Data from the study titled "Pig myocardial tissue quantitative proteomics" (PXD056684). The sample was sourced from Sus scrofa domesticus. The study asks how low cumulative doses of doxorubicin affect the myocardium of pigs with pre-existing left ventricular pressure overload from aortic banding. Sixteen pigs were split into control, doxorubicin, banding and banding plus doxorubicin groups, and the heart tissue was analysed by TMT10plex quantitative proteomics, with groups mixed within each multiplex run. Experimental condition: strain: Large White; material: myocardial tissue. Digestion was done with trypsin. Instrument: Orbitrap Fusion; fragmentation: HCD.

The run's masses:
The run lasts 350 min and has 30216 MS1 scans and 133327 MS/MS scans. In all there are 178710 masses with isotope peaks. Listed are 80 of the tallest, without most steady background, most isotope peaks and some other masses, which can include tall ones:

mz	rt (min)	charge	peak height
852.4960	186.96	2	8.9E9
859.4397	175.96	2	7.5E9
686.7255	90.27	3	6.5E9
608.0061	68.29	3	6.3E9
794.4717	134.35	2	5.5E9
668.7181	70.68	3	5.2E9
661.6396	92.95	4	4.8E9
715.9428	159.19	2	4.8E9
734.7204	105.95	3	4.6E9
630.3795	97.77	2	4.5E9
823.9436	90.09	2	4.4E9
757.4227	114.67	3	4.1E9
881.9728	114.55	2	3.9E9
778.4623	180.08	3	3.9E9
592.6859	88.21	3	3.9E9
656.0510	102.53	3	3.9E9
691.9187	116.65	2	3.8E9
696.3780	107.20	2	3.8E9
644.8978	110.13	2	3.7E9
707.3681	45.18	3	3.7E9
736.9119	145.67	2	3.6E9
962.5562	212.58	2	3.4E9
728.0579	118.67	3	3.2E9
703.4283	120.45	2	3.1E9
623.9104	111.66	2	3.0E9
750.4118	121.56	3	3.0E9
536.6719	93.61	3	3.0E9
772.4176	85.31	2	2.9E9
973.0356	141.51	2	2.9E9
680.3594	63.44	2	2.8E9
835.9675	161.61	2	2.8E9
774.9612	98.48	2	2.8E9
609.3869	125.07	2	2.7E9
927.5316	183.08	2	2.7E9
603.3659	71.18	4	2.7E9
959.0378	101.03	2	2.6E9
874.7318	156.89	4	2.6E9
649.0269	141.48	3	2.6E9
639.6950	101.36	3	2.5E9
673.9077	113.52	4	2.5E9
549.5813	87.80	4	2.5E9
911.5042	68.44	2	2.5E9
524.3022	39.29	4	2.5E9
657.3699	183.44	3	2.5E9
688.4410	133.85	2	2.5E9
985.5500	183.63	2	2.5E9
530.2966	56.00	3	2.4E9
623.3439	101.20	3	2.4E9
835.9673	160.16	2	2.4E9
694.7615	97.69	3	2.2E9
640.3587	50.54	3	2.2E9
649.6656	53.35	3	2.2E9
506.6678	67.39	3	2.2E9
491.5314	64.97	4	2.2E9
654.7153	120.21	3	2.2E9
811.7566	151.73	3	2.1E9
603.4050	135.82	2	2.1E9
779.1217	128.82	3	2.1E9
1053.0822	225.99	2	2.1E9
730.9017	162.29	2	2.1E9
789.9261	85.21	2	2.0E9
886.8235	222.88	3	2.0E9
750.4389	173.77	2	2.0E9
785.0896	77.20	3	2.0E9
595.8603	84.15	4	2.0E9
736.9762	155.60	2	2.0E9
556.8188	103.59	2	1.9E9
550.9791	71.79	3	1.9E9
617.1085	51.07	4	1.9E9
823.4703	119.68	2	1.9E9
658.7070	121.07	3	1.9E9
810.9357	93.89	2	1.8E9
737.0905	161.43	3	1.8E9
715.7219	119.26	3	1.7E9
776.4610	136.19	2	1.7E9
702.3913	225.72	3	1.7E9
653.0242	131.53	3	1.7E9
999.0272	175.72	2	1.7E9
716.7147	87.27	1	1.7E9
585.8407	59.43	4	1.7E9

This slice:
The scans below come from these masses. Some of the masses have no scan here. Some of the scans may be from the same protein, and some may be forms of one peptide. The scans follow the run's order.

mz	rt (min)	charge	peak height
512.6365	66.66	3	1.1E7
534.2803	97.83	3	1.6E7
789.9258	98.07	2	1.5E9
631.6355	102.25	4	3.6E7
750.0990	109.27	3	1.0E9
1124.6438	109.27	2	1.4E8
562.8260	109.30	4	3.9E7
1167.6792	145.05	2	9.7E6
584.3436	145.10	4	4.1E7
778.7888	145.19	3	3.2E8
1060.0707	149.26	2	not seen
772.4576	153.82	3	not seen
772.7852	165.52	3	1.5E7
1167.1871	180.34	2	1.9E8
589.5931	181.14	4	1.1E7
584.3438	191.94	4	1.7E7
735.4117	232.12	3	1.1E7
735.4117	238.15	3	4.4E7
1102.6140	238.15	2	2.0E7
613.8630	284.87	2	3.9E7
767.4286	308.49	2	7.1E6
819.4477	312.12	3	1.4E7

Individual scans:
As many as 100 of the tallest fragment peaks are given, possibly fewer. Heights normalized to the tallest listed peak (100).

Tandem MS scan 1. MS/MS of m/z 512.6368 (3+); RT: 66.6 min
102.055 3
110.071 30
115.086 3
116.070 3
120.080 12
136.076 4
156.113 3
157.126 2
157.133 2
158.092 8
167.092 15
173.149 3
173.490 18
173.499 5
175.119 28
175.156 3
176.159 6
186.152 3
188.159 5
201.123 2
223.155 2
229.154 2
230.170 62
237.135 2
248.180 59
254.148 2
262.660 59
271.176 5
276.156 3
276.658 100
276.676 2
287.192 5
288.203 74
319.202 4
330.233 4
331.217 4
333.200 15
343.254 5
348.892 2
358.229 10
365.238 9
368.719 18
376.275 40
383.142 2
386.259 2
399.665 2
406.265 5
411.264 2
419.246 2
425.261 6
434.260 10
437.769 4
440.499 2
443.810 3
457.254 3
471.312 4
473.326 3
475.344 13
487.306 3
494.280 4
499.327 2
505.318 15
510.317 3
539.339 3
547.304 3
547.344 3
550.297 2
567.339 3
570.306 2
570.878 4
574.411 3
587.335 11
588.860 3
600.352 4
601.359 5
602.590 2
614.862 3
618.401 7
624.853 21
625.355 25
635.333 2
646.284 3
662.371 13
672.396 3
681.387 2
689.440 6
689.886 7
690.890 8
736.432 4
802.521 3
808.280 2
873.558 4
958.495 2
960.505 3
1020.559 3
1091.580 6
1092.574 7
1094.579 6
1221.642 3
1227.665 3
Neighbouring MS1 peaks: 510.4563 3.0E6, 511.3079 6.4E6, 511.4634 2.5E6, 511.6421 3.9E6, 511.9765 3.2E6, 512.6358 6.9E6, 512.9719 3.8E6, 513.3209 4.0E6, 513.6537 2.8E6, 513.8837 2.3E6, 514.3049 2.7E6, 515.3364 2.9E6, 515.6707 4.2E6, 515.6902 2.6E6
Proposed peptide: (tmt)-GFIDK(tmt)NDLR (99%)
What each peak is: 175.119 -> y(1), 288.203 -> y(2), 437.769 -> y(5)++, 625.355 -> y(8)++, 287.192 -> b(1), 434.260 -> b(2), 547.344 -> b(3), 662.371 -> b(4), 510.317 -> b(5)++, 567.339 -> b(6)++, 624.853 -> b(7)++, 158.092 -> y(1)-NH3, 271.176 -> y(2)-NH3, 406.265 -> a(2), 587.335 -> internal DK(tmt)N, 120.080 -> Imm-F, 230.170 -> whole tag

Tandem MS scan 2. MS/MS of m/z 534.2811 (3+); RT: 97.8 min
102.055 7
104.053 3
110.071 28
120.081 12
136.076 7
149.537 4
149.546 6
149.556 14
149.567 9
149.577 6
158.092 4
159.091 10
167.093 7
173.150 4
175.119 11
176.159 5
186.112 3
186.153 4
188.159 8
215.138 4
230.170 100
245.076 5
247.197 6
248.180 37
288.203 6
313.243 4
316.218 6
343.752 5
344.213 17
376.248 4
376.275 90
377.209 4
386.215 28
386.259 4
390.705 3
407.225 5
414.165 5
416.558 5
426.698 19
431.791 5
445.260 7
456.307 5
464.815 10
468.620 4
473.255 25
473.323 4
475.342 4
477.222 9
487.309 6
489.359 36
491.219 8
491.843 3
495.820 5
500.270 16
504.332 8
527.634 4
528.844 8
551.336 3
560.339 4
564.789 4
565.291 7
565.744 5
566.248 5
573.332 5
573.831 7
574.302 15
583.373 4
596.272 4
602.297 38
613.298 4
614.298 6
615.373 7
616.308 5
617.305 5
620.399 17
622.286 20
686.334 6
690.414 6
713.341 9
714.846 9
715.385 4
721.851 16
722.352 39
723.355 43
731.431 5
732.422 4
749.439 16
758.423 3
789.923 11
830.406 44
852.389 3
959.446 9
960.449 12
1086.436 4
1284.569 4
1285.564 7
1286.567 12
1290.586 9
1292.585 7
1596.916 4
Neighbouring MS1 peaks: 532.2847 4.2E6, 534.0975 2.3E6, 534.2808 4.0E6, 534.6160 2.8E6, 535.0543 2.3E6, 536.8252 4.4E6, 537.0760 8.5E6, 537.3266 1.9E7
Proposed peptide: (tmt)-NEEIDEMIK(tmt) + a sodium ion in place of a proton (+21.982 Da) (site open) (90%)
What each peak is: 376.275 -> y(1), 489.359 -> y(2), 620.399 -> y(3), 749.439 -> y(4), 500.270 -> y(6)++, 564.789 -> y(7)++, 344.213 -> b(1), 473.255 -> b(2), 602.297 -> b(3), 715.385 -> b(4), 852.389 -> b(5), 731.431 -> y(4)-H2O, 732.422 -> y(4)-NH3, 316.218 -> a(1), 445.260 -> a(2), 574.302 -> a(3), 102.055 -> Imm-E, 104.053 -> Imm-M, 230.170 -> whole tag

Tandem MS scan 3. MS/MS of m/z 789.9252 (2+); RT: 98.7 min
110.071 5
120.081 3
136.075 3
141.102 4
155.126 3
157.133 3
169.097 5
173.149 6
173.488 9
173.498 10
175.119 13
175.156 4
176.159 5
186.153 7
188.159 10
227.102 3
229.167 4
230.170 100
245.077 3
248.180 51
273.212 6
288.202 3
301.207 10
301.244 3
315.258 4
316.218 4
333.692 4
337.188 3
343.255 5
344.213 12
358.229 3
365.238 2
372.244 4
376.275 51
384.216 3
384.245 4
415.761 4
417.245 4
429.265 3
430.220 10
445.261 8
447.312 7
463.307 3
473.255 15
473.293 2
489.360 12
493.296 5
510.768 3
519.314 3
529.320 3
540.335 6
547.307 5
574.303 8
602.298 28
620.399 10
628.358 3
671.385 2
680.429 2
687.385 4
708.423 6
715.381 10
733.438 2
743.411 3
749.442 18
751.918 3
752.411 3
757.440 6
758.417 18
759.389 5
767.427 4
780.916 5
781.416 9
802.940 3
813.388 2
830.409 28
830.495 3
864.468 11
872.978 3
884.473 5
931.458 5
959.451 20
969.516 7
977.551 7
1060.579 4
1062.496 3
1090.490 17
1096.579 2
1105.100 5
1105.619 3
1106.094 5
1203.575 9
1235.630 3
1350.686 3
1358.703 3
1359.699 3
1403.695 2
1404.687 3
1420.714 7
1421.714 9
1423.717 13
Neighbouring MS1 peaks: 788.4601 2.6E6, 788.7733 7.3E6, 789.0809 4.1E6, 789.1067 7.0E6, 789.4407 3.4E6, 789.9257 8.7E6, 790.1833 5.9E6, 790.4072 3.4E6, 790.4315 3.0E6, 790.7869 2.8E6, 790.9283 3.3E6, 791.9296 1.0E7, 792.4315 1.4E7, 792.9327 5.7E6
Against scan 2, the neutral mass is about 21.99 Da lighter. Shared peaks include scan 2's b(1), b(2), b(3), b(4), y(1), y(2), y(3) and y(4). Moved by the same mass: that scan's b(5) to 830.409.
Proposed peptide: (tmt)-NEEIDEMIK(tmt) (99%)
What each peak is: 376.275 -> y(1), 489.360 -> y(2), 620.399 -> y(3), 749.442 -> y(4), 864.468 -> y(5), 977.551 -> y(6), 1235.630 -> y(8), 344.213 -> b(1), 473.255 -> b(2), 602.298 -> b(3), 715.381 -> b(4), 830.409 -> b(5), 959.451 -> b(6), 1090.490 -> b(7), 1203.575 -> b(8), 813.388 -> b(5)-NH3, 316.218 -> a(1), 445.261 -> a(2), 574.303 -> a(3), 687.385 -> a(4), 931.458 -> a(6), 1062.496 -> a(7), 780.916 -> precursor-H2O++, 781.416 -> precursor-NH3++, 230.170 -> whole tag

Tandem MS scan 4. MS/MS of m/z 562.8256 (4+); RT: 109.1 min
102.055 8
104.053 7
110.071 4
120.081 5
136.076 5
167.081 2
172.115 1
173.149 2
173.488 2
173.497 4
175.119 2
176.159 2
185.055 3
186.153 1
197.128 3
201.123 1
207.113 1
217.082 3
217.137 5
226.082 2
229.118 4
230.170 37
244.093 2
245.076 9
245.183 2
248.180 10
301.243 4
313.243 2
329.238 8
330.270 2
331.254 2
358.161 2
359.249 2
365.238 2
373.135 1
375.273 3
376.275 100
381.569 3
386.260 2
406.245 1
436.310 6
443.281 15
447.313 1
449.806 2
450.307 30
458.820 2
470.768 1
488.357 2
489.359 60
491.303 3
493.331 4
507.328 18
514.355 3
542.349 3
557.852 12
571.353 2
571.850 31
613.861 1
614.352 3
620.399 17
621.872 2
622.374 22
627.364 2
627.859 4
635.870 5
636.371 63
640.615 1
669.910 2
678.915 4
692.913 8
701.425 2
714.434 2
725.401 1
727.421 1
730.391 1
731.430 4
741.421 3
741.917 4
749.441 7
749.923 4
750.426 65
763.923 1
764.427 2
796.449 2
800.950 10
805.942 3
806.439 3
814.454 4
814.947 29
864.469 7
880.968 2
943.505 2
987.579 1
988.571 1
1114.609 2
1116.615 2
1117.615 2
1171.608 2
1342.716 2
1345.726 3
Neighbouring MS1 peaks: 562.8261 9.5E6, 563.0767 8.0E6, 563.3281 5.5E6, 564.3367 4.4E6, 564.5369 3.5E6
Compared with scan 3, the neutral mass is about 669.44 Da heavier. Recurring here: that scan's y(1), y(2), y(3), y(4) and y(5).
Proposed peptide: (tmt)-VNVK(tmt)NEEIDEMIK(tmt) (99%)
What each peak is: 376.275 -> y(1), 489.359 -> y(2), 245.183 -> y(2)++, 620.399 -> y(3), 749.441 -> y(4), 864.469 -> y(5), 329.238 -> b(1), 443.281 -> b(2), 542.349 -> b(3), 450.307 -> b(4)++, 507.328 -> b(5)++, 571.850 -> b(6)++, 636.371 -> b(7)++, 692.913 -> b(8)++, 750.426 -> b(9)++, 814.947 -> b(10)++, 359.249 -> y(1)-NH3, 731.430 -> y(4)-H2O, 627.364 -> b(7)-H2O++, 627.859 -> b(7)-NH3++, 741.421 -> b(9)-H2O++, 741.917 -> b(9)-NH3++, 805.942 -> b(10)-H2O++, 806.439 -> b(10)-NH3++, 301.243 -> a(1), 514.355 -> a(3), 201.123 -> internal ID-CO, 217.082 -> internal DE-CO, 226.082 -> internal NE-H2O, 229.118 -> internal ID, 244.093 -> internal NE, 245.076 -> internal DE, 358.161 -> internal EID, 373.135 -> internal NEE, 730.391 -> internal K(tmt)NEE, 102.055 -> Imm-E, 104.053 -> Imm-M, 230.170 -> whole tag

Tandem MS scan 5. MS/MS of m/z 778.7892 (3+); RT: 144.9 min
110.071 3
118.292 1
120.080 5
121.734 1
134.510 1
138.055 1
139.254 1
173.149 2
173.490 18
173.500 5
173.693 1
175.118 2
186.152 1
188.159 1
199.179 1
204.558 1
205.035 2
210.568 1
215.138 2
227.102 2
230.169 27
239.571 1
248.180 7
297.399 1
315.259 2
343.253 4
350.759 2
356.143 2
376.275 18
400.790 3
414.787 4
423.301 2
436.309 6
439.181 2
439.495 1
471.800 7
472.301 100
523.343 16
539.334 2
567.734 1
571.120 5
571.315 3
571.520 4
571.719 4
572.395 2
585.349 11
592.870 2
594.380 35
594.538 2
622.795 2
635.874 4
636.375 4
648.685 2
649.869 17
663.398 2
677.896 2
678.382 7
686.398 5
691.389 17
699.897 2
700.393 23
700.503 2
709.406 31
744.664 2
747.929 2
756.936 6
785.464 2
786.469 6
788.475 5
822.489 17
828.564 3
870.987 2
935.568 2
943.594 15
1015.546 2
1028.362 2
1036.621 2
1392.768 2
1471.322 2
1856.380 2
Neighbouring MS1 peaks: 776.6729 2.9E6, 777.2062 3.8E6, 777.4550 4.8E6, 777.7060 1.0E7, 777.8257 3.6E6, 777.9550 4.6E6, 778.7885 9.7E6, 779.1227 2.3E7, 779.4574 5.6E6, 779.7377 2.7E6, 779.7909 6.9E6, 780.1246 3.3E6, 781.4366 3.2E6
Proposed peptide: (tmt)-LK(tmt)GADPEETILN(deam)AFK(tmt) (99%)
What each peak is: 376.275 -> y(1), 523.343 -> y(2), 594.380 -> y(3), 709.406 -> y(4), 822.489 -> y(5), 935.568 -> y(6), 1036.621 -> y(7), 343.253 -> b(1), 700.503 -> b(2), 350.759 -> b(2)++, 828.564 -> b(4), 414.787 -> b(4)++, 943.594 -> b(5), 472.301 -> b(5)++, 585.349 -> b(7)++, 649.869 -> b(8)++, 700.393 -> b(9)++, 756.936 -> b(10)++, 870.987 -> b(12)++, 691.389 -> b(9)-H2O++, 747.929 -> b(10)-H2O++, 315.259 -> a(1), 215.138 -> internal TI, 227.102 -> internal PE, 356.143 -> internal PEE, 120.080 -> Imm-F, 230.169 -> whole tag

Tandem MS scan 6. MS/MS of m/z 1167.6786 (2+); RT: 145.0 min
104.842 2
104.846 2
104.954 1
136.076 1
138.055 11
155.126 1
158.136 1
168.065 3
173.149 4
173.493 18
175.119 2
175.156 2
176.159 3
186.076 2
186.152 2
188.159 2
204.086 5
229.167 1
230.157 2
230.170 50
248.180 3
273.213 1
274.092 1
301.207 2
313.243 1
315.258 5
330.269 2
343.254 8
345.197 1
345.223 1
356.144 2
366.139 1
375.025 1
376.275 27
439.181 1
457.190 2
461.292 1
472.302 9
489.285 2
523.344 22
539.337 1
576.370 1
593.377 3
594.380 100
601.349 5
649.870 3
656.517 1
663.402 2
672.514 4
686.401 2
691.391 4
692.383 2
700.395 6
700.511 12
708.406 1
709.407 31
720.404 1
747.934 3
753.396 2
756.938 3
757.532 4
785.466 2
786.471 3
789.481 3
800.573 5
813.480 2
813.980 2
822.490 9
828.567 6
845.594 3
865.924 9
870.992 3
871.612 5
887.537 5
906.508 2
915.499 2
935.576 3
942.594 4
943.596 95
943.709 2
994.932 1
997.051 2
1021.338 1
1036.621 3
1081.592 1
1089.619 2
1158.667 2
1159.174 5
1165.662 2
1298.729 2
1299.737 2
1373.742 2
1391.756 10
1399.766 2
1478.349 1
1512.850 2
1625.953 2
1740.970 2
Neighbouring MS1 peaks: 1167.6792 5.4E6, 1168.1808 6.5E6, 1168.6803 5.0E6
The same neutral mass as scan 5, in a different charge state and at about the same time. Shared peaks include scan 5's b(12)++, y(1), y(2), y(3), y(4), y(5), y(6) and y(7).
Proposed peptide: (tmt)-LK(tmt)GADPEETILN(deam)AFK(tmt) (99%)
What each peak is: 376.275 -> y(1), 523.344 -> y(2), 594.380 -> y(3), 709.407 -> y(4), 822.490 -> y(5), 935.576 -> y(6), 1036.621 -> y(7), 1165.662 -> y(8), 1391.756 -> y(10), 343.254 -> b(1), 700.511 -> b(2), 757.532 -> b(3), 828.567 -> b(4), 943.596 -> b(5), 1298.729 -> b(8), 649.870 -> b(8)++, 700.395 -> b(9)++, 756.938 -> b(10)++, 1625.953 -> b(11), 813.480 -> b(11)++, 1740.970 -> b(12), 870.992 -> b(12)++, 906.508 -> b(13)++, 576.370 -> y(3)-H2O, 692.383 -> y(4)-NH3, 1373.742 -> y(10)-H2O, 691.391 -> b(9)-H2O++, 747.934 -> b(10)-H2O++, 315.258 -> a(1), 672.514 -> a(2), 800.573 -> a(4), 1158.667 -> precursor-H2O++, 1159.174 -> precursor-NH3++, 356.144 -> internal PEE, 457.190 -> internal PEET, 601.349 -> internal K(tmt)GAD, 230.170 -> whole tag, 813.980 -> b(11)++ 13C, 1299.737 -> b(8) 13C

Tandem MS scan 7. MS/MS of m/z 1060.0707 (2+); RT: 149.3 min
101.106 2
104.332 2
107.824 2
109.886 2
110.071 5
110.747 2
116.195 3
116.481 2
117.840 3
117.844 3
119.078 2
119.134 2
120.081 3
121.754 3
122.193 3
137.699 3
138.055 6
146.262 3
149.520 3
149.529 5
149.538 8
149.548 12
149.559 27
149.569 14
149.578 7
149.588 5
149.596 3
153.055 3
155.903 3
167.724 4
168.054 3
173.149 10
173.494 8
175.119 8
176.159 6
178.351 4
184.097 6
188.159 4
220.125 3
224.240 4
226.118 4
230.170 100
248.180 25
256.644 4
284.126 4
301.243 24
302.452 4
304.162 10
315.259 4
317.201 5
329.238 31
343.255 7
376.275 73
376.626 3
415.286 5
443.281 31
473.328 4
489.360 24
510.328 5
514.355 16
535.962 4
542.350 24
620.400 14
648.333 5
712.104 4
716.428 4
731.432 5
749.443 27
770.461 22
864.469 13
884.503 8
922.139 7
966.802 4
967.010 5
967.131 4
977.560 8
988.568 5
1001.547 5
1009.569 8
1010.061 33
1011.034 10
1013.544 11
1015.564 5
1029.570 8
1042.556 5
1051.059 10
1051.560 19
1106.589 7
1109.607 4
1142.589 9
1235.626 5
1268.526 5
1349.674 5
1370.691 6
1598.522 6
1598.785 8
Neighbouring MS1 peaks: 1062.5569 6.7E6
Against scan 4, this peptide measures about 129.15 Da lighter. Shared peaks include scan 4's b(1), b(2), b(3), y(1), y(2), y(3), y(4) and y(5).
Proposed peptide: (tmt)-VNVK(succ)NEEIDEMIK(tmt) (90%)
What each peak is: 376.275 -> y(1), 489.360 -> y(2), 620.400 -> y(3), 749.443 -> y(4), 864.469 -> y(5), 977.560 -> y(6), 1106.589 -> y(7), 1349.674 -> y(9), 329.238 -> b(1), 443.281 -> b(2), 542.350 -> b(3), 770.461 -> b(4), 884.503 -> b(5), 1013.544 -> b(6), 1142.589 -> b(7), 1370.691 -> b(9), 731.432 -> y(4)-H2O, 301.243 -> a(1), 415.286 -> a(2), 514.355 -> a(3), 1051.059 -> precursor-H2O++, 1051.560 -> precursor-NH3++, 230.170 -> whole tag

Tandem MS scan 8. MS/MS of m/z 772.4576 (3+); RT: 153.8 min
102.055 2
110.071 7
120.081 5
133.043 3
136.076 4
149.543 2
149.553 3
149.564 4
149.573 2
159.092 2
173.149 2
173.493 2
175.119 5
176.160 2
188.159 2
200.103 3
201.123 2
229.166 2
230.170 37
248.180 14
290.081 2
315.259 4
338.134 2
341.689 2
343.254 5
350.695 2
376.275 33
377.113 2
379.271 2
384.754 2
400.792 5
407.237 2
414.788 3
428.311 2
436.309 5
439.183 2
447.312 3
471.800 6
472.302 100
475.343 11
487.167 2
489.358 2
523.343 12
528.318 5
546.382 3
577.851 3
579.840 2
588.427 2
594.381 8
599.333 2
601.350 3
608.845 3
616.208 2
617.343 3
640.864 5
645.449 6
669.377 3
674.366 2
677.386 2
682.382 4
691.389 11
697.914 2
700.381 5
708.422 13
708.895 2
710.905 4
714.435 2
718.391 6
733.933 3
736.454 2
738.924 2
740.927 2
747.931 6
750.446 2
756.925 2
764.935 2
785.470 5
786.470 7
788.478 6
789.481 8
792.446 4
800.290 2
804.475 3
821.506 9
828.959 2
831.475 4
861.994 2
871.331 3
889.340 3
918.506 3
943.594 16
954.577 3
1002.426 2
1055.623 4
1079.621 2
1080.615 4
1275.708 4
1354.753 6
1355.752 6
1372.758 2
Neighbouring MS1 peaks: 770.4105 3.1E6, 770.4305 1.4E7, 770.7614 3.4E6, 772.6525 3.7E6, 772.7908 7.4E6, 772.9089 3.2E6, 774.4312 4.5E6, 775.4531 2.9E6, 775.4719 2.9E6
Proposed peptide: (tmt)-LK(tmt)GADPE(-h2o)ETILNAFK(tmt) (45%); or (tmt)-LK(tmt)GADPEE(-h2o)TILNAFK(tmt) (45%)
What each peak is under the best match: 376.275 -> y(1), 523.343 -> y(2), 594.381 -> y(3), 708.422 -> y(4), 821.506 -> y(5), 1275.708 -> y(9), 1372.758 -> y(10), 343.254 -> b(1), 379.271 -> b(3)++, 414.788 -> b(4)++, 943.594 -> b(5), 472.302 -> b(5)++, 640.864 -> b(8)++, 691.389 -> b(9)++, 747.931 -> b(10)++, 804.475 -> b(11)++, 1354.753 -> y(10)-H2O, 682.382 -> b(9)-H2O++, 738.924 -> b(10)-H2O++, 315.259 -> a(1), 338.134 -> internal PE(-h2o)E, 439.183 -> internal PE(-h2o)ET, 601.350 -> internal K(tmt)GAD, 102.055 -> Imm-E, 120.081 -> Imm-F, 230.170 -> whole tag, 1355.752 -> y(10)-H2O 13C

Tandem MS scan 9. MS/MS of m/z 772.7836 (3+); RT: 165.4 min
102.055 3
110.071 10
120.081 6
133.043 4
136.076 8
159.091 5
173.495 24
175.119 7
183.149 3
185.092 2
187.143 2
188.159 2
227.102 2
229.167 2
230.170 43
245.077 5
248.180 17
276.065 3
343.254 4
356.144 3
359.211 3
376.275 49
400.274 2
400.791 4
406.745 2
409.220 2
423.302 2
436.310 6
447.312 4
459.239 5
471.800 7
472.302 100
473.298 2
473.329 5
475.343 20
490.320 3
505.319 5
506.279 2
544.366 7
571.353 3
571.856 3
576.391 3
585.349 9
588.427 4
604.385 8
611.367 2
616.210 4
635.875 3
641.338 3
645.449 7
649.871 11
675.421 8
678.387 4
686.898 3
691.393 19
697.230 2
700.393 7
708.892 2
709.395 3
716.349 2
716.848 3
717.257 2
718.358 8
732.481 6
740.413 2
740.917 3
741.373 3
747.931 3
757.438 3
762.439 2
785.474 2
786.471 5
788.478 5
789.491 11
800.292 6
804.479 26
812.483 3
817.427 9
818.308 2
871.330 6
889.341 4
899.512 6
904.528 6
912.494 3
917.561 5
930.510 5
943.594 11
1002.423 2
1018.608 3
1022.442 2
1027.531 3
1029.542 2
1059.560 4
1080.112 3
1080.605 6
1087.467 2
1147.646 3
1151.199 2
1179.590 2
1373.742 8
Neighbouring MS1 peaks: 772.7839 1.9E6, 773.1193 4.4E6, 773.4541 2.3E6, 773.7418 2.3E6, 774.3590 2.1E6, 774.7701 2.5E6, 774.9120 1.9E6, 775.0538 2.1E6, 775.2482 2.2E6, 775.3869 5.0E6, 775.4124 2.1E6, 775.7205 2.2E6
Against scan 6, this peptide measures about 18.01 Da lighter. Shared peaks include scan 6's b(1), b(5), b(8)++, b(9)++ and y(1). Moved by the same mass: scan 6's y(4) to 691.393, y(5) to 804.479, y(6) to 917.561, y(7) to 1018.608, y(8) to 1147.646.
Proposed peptide: (tmt)-LK(tmt)GADPEETILN(-nh3)AFK(tmt) (70%); or something unlisted (30%)
What each peak is: 376.275 -> y(1), 691.393 -> y(4), 804.479 -> y(5), 917.561 -> y(6), 1018.608 -> y(7), 1147.646 -> y(8), 1373.742 -> y(10), 343.254 -> b(1), 943.594 -> b(5), 472.302 -> b(5)++, 585.349 -> b(7)++, 649.871 -> b(8)++, 700.393 -> b(9)++, 747.931 -> b(10)-H2O++, 356.144 -> internal PEE, 102.055 -> Imm-E, 120.081 -> Imm-F, 230.170 -> whole tag

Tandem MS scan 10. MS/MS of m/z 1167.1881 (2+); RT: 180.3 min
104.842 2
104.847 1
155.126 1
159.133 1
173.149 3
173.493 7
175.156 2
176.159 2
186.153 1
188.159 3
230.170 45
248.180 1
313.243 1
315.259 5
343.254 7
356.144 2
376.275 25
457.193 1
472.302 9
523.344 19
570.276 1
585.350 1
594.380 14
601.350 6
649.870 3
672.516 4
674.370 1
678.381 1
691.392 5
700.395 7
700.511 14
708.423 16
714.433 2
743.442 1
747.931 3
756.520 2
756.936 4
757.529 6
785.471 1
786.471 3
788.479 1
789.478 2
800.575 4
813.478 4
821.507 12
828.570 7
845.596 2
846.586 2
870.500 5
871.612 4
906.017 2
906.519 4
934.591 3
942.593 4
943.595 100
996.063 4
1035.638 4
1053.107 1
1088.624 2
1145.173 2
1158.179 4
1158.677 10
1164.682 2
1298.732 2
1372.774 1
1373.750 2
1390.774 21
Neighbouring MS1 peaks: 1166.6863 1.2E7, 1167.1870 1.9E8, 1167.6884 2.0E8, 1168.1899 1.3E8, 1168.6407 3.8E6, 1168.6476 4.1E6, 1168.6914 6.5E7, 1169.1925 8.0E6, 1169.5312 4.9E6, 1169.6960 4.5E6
Against scan 6, the neutral mass is about 0.98 Da lighter. The peaks in common include that scan's b(8), b(8)++, b(9)++, b(10)++, b(11)++, y(1), y(2) and y(3). Shifted by that mass, divided by the ion's charge: that scan's b(12)++ to 870.500, b(13)++ to 906.017, y(4) to 708.423, y(5) to 821.507, y(6) to 934.591.
Proposed peptide: (tmt)-LK(tmt)GADPEETILNAFK(tmt) (99%)
What each peak is: 376.275 -> y(1), 523.344 -> y(2), 594.380 -> y(3), 708.423 -> y(4), 821.507 -> y(5), 934.591 -> y(6), 1035.638 -> y(7), 1164.682 -> y(8), 1390.774 -> y(10), 996.063 -> y(14)++, 343.254 -> b(1), 700.511 -> b(2), 757.529 -> b(3), 828.570 -> b(4), 943.595 -> b(5), 585.350 -> b(7)++, 1298.732 -> b(8), 649.870 -> b(8)++, 700.395 -> b(9)++, 756.936 -> b(10)++, 813.478 -> b(11)++, 870.500 -> b(12)++, 906.017 -> b(13)++, 691.392 -> y(4)-NH3, 1372.774 -> y(10)-H2O, 1373.750 -> y(10)-NH3, 747.931 -> b(10)-H2O++, 315.259 -> a(1), 672.516 -> a(2), 800.575 -> a(4), 1158.179 -> precursor-H2O++, 1158.677 -> precursor-NH3++, 356.144 -> internal PEE, 457.193 -> internal PEET, 570.276 -> internal PEETI, 601.350 -> internal K(tmt)GAD, 230.170 -> whole tag, 906.519 -> b(13)++ 13C

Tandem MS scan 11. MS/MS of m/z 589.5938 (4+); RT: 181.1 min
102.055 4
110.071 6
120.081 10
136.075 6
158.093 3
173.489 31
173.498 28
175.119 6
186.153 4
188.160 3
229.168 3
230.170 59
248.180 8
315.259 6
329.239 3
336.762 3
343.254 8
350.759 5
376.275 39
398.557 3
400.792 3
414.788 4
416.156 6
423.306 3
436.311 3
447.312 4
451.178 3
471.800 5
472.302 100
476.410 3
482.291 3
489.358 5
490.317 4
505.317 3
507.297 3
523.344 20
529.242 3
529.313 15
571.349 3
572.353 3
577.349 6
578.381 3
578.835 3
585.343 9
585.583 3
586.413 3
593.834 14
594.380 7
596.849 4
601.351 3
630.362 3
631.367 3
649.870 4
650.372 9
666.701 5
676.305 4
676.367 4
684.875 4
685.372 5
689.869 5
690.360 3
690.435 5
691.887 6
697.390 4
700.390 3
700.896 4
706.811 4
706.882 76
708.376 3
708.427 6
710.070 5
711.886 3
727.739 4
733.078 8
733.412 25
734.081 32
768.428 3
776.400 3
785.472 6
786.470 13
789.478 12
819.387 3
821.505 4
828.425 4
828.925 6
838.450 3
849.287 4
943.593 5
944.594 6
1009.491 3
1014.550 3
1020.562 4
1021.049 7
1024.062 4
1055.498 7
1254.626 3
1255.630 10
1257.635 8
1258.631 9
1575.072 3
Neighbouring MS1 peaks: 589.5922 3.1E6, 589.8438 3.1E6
Proposed peptide: not identified

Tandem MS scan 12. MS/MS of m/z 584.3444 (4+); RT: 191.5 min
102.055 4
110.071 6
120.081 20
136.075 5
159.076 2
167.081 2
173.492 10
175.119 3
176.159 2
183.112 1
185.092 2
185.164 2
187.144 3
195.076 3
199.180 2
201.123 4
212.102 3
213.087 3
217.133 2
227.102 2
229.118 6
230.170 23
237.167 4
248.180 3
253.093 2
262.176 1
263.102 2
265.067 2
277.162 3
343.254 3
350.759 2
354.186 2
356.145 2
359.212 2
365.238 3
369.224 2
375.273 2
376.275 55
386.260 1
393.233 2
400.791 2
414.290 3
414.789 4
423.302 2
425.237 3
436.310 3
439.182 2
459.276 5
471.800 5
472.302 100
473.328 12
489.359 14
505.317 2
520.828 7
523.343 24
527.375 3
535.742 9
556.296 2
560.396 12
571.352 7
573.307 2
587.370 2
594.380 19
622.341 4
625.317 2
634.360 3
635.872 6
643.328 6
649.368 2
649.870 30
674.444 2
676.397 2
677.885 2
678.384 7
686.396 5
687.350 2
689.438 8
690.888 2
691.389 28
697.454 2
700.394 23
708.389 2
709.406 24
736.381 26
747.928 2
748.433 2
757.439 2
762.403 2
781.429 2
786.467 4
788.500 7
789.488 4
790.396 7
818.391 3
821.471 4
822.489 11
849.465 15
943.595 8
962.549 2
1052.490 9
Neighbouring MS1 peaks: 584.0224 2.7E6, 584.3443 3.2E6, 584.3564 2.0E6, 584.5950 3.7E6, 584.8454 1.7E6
The same neutral mass as scan 5, in a different charge state, but 47 min later. Shared peaks include scan 5's b(5)++, b(8)++, b(9)++, y(1), y(2), y(3), y(4) and y(5).
Proposed peptide: (tmt)-LK(tmt)GADPEETILN(deam)AFK(tmt) (99%)
What each peak is: 376.275 -> y(1), 523.343 -> y(2), 262.176 -> y(2)++, 594.380 -> y(3), 709.406 -> y(4), 822.489 -> y(5), 343.254 -> b(1), 350.759 -> b(2)++, 414.789 -> b(4)++, 943.595 -> b(5), 472.302 -> b(5)++, 520.828 -> b(6)++, 649.870 -> b(8)++, 700.394 -> b(9)++, 691.389 -> b(9)-H2O++, 747.928 -> b(10)-H2O++, 185.092 -> internal DP-CO, 201.123 -> internal LN(deam)-CO, 213.087 -> internal DP, 227.102 -> internal PE, 229.118 -> internal LN(deam), 356.145 -> internal PEE, 102.055 -> Imm-E, 120.081 -> Imm-F, 230.170 -> whole tag, 748.433 -> b(10)-H2O++ 13C

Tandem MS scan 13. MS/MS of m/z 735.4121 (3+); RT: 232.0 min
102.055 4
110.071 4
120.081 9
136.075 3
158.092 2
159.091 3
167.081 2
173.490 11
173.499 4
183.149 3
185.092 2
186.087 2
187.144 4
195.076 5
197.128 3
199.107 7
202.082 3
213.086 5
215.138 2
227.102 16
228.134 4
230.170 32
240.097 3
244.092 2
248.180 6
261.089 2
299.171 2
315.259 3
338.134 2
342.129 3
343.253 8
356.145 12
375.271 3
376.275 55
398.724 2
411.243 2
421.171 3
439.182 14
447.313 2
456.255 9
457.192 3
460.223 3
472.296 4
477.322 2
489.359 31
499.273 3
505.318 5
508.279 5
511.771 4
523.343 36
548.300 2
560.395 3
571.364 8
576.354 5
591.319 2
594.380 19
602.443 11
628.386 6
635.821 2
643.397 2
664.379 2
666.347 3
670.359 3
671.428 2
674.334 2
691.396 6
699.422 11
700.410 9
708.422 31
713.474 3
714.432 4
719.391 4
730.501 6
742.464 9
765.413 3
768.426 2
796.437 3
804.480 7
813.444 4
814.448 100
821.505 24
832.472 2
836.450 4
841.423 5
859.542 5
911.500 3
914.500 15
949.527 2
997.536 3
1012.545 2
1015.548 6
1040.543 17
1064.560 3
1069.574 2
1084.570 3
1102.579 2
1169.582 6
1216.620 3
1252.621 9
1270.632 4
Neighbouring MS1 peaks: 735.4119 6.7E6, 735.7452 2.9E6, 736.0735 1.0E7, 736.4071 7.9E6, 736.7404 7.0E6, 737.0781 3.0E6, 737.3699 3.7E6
Relative to scan 10, this peptide measures about 129.15 Da lighter. Shared peaks include scan 10's b(1), y(1), y(2), y(3), y(4) and y(5). Moved by the same mass: scan 10's b(2) to 571.364, b(3) to 628.386, b(4) to 699.422, b(5) to 814.448, b(8) to 1169.582.
Proposed peptide: (tmt)-LK(succ)GADPEETILNAFK(tmt) (90%)
What each peak is: 376.275 -> y(1), 523.343 -> y(2), 594.380 -> y(3), 708.422 -> y(4), 821.505 -> y(5), 343.253 -> b(1), 571.364 -> b(2), 628.386 -> b(3), 699.422 -> b(4), 814.448 -> b(5), 911.500 -> b(6), 456.255 -> b(6)++, 1040.543 -> b(7), 1169.582 -> b(8), 1270.632 -> b(9), 635.821 -> b(9)++, 691.396 -> y(4)-NH3, 804.480 -> y(5)-NH3, 796.437 -> b(5)-H2O, 398.724 -> b(5)-H2O++, 511.771 -> b(7)-H2O++, 1252.621 -> b(9)-H2O, 315.259 -> a(1), 671.428 -> a(4), 1012.545 -> a(7), 158.092 -> internal NA-CO, 185.092 -> internal DP-CO, 186.087 -> internal NA, 187.144 -> internal TI-CO, 197.128 -> internal TI-H2O, 199.107 -> internal PE-CO, 213.086 -> internal DP, 215.138 -> internal TI, 227.102 -> internal PE, 228.134 -> internal LN, 244.092 -> internal GAD, 299.171 -> internal LNA, 338.134 -> internal PEE-H2O, 342.129 -> internal DPE, 356.145 -> internal PEE, 457.192 -> internal PEET, 102.055 -> Imm-E, 120.081 -> Imm-F, 230.170 -> whole tag

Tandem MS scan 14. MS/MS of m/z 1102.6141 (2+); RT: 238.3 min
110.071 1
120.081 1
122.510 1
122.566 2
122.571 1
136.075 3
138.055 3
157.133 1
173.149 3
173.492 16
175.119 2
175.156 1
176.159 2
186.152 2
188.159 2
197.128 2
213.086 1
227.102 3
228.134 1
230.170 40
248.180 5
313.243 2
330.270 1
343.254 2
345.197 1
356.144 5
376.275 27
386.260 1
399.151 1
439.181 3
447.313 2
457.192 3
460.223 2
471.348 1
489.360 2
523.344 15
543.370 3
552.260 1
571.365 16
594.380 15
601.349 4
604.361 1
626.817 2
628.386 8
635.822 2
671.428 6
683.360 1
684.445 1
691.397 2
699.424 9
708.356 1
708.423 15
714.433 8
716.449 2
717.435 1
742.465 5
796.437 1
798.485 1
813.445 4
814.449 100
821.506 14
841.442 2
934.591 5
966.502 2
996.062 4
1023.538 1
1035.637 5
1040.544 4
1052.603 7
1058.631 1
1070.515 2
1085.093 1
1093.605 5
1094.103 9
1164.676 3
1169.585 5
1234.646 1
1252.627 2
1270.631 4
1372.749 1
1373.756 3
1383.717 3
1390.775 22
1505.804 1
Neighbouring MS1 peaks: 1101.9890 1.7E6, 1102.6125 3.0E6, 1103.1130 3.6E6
The same neutral mass as scan 13, in a different charge state, but 6 min later. Shared peaks include that scan's b(8), b(9), b(9)++, y(1), y(2), y(3), y(4) and y(5).
Proposed peptide: (tmt)-LK(succ)GADPEETILNAFK(tmt) (90%)
What each peak is: 376.275 -> y(1), 523.344 -> y(2), 594.380 -> y(3), 708.423 -> y(4), 821.506 -> y(5), 934.591 -> y(6), 1035.637 -> y(7), 1164.676 -> y(8), 1390.775 -> y(10), 1505.804 -> y(11), 343.254 -> b(1), 571.365 -> b(2), 628.386 -> b(3), 699.424 -> b(4), 814.449 -> b(5), 1040.544 -> b(7), 1169.585 -> b(8), 1270.631 -> b(9), 635.822 -> b(9)++, 1383.717 -> b(10), 841.442 -> b(13)++, 691.397 -> y(4)-NH3, 1373.756 -> y(10)-NH3, 796.437 -> b(5)-H2O, 1252.627 -> b(9)-H2O, 626.817 -> b(9)-H2O++, 683.360 -> b(10)-H2O++, 543.370 -> a(2), 671.428 -> a(4), 1093.605 -> precursor-H2O++, 1094.103 -> precursor-NH3++, 213.086 -> internal DP, 227.102 -> internal PE, 228.134 -> internal LN, 356.144 -> internal PEE, 457.192 -> internal PEET, 120.081 -> Imm-F, 230.170 -> whole tag

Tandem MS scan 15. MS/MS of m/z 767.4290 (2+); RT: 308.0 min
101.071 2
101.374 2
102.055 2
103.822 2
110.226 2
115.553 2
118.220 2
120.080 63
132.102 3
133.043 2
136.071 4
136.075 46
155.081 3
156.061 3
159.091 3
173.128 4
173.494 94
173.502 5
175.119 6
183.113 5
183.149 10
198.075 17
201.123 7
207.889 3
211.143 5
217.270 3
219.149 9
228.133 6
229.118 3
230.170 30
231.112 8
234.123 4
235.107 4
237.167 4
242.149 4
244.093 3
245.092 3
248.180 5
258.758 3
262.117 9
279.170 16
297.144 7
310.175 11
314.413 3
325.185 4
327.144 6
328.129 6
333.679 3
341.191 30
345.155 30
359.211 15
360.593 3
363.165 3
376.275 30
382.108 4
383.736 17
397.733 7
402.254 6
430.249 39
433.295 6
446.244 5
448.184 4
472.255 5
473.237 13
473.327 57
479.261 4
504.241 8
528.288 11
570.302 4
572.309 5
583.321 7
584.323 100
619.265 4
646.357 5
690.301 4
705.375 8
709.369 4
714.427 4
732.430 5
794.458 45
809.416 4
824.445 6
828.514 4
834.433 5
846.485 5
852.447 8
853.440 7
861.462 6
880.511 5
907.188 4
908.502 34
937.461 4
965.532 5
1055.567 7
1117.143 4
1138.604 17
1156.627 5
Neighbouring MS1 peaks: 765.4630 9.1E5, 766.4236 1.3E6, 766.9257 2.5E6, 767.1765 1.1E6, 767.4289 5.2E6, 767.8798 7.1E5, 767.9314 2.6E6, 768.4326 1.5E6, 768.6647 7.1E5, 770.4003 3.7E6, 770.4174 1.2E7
Proposed peptide: (tmt)-EAPGPINFTVFL (99%)
What each peak is: 132.102 -> y(1), 279.170 -> y(2), 359.211 -> b(1), 430.249 -> b(2), 584.323 -> b(4), 794.458 -> b(6), 908.502 -> b(7), 1055.567 -> b(8), 1156.627 -> b(9), 1138.604 -> b(9)-H2O, 402.254 -> a(2), 880.511 -> a(7), 325.185 -> internal PIN, 345.155 -> internal NFT-H2O, 363.165 -> internal NFT, 472.255 -> internal PINF, 479.261 -> internal PGPIN, 102.055 -> Imm-E, 120.080 -> Imm-F, 230.170 -> whole tag

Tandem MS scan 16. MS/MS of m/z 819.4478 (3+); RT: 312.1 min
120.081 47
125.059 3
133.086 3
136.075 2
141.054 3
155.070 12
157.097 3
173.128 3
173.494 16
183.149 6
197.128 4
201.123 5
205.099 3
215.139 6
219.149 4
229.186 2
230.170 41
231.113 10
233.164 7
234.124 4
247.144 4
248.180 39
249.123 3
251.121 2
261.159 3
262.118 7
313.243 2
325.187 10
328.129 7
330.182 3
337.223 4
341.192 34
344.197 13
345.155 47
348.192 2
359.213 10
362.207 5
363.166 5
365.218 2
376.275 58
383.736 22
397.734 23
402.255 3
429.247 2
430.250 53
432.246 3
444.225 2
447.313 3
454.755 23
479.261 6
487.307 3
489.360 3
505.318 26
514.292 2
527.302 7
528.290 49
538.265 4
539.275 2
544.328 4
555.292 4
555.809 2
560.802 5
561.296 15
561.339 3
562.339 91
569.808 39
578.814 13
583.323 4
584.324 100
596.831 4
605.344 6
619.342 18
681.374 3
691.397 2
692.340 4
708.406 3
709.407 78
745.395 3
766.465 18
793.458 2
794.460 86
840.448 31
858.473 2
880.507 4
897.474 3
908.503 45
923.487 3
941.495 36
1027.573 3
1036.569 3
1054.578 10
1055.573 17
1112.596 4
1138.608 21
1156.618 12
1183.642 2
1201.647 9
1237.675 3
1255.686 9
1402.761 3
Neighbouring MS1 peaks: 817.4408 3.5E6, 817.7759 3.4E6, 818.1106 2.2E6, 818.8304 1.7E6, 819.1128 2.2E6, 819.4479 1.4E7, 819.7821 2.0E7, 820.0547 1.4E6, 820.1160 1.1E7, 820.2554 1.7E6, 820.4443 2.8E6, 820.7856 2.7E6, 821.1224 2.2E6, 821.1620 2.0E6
Against scan 15, this peptide measures about 922.48 Da heavier. The peaks in common include that scan's b(1), b(2), b(4), b(6), b(7), b(8) and b(9). Moved by the same mass: that scan's y(1) to 1054.578 (y(7) here), y(2) to 1201.647 (y(8) here).
Proposed peptide: (tmt)-EAPGPINFTVFLTMFGEK(tmt) (99%)
What each peak is: 376.275 -> y(1), 505.318 -> y(2), 562.339 -> y(3), 709.407 -> y(4), 840.448 -> y(5), 941.495 -> y(6), 1054.578 -> y(7), 1201.647 -> y(8), 359.213 -> b(1), 430.250 -> b(2), 527.302 -> b(3), 584.324 -> b(4), 681.374 -> b(5), 794.460 -> b(6), 908.503 -> b(7), 1055.573 -> b(8), 1156.618 -> b(9), 1255.686 -> b(10), 1402.761 -> b(11), 487.307 -> y(2)-H2O, 544.328 -> y(3)-H2O, 691.397 -> y(4)-H2O, 923.487 -> y(6)-H2O, 1036.569 -> y(7)-H2O, 1183.642 -> y(8)-H2O, 1138.608 -> b(9)-H2O, 1237.675 -> b(10)-H2O, 402.255 -> a(2), 766.465 -> a(6), 880.507 -> a(7), 1027.573 -> a(8), 173.128 -> internal TV-CO, 197.128 -> internal LT-H2O, 201.123 -> internal TV, 215.139 -> internal LT, 219.149 -> internal VF-CO, 231.113 -> internal FT-H2O, 233.164 -> internal FL-CO, 234.124 -> internal NF-CO, 247.144 -> internal VF, 249.123 -> internal FT, 261.159 -> internal FL, 262.118 -> internal NF, 325.187 -> internal PIN, 330.182 -> internal FTV-H2O, 344.197 -> internal FLT-H2O, 345.155 -> internal NFT-H2O, 348.192 -> internal FTV, 362.207 -> internal FLT, 363.166 -> internal NFT, 365.218 -> internal PGPI, 479.261 -> internal PGPIN, 120.081 -> Imm-F, 230.170 -> whole tag

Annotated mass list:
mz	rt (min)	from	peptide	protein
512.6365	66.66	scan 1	(tmt)-GFIDK(tmt)NDLR	MYL2
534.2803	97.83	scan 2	(tmt)-NEEIDEMIK(tmt) + a sodium ion in place of a proton (+21.982 Da) (site open)	MYL2
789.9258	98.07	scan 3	(tmt)-NEEIDEMIK(tmt)	MYL2
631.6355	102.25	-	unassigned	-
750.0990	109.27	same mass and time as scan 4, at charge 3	(tmt)-VNVK(tmt)NEEIDEMIK(tmt)	MYL2
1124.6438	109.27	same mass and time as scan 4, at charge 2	(tmt)-VNVK(tmt)NEEIDEMIK(tmt)	MYL2
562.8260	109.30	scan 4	(tmt)-VNVK(tmt)NEEIDEMIK(tmt)	MYL2
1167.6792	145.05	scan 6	(tmt)-LK(tmt)GADPEETILN(deam)AFK(tmt)	MYL2
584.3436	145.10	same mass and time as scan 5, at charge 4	(tmt)-LK(tmt)GADPEETILN(deam)AFK(tmt)	MYL2
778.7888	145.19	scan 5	(tmt)-LK(tmt)GADPEETILN(deam)AFK(tmt)	MYL2
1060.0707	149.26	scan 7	(tmt)-VNVK(succ)NEEIDEMIK(tmt)	MYL2
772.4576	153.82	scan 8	(tmt)-LK(tmt)GADPE(-h2o)ETILNAFK(tmt) (site uncertain)	MYL2
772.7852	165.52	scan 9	(tmt)-LK(tmt)GADPEETILN(-nh3)AFK(tmt) (uncertain)	MYL2, if the peptide is right
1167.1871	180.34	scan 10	(tmt)-LK(tmt)GADPEETILNAFK(tmt)	MYL2
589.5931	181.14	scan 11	unassigned	-
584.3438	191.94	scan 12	(tmt)-LK(tmt)GADPEETILN(deam)AFK(tmt)	MYL2
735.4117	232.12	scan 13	(tmt)-LK(succ)GADPEETILNAFK(tmt)	MYL2
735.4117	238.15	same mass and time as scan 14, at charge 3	(tmt)-LK(succ)GADPEETILNAFK(tmt)	MYL2
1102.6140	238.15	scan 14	(tmt)-LK(succ)GADPEETILNAFK(tmt)	MYL2
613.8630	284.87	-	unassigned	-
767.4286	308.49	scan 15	(tmt)-EAPGPINFTVFL	MYL2
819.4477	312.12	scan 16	(tmt)-EAPGPINFTVFLTMFGEK(tmt)	MYL2

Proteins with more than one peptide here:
- Scans 1, 2, 3, 4, 5, 6, 7, 8, 10, 12, 13, 14, 15 and 16: 6 peptides of MYL2 (MYL2, Q8MHY0). These scans cover residues 42-50 and 59-104 of its 166 residues. Scan 9 may belong here too.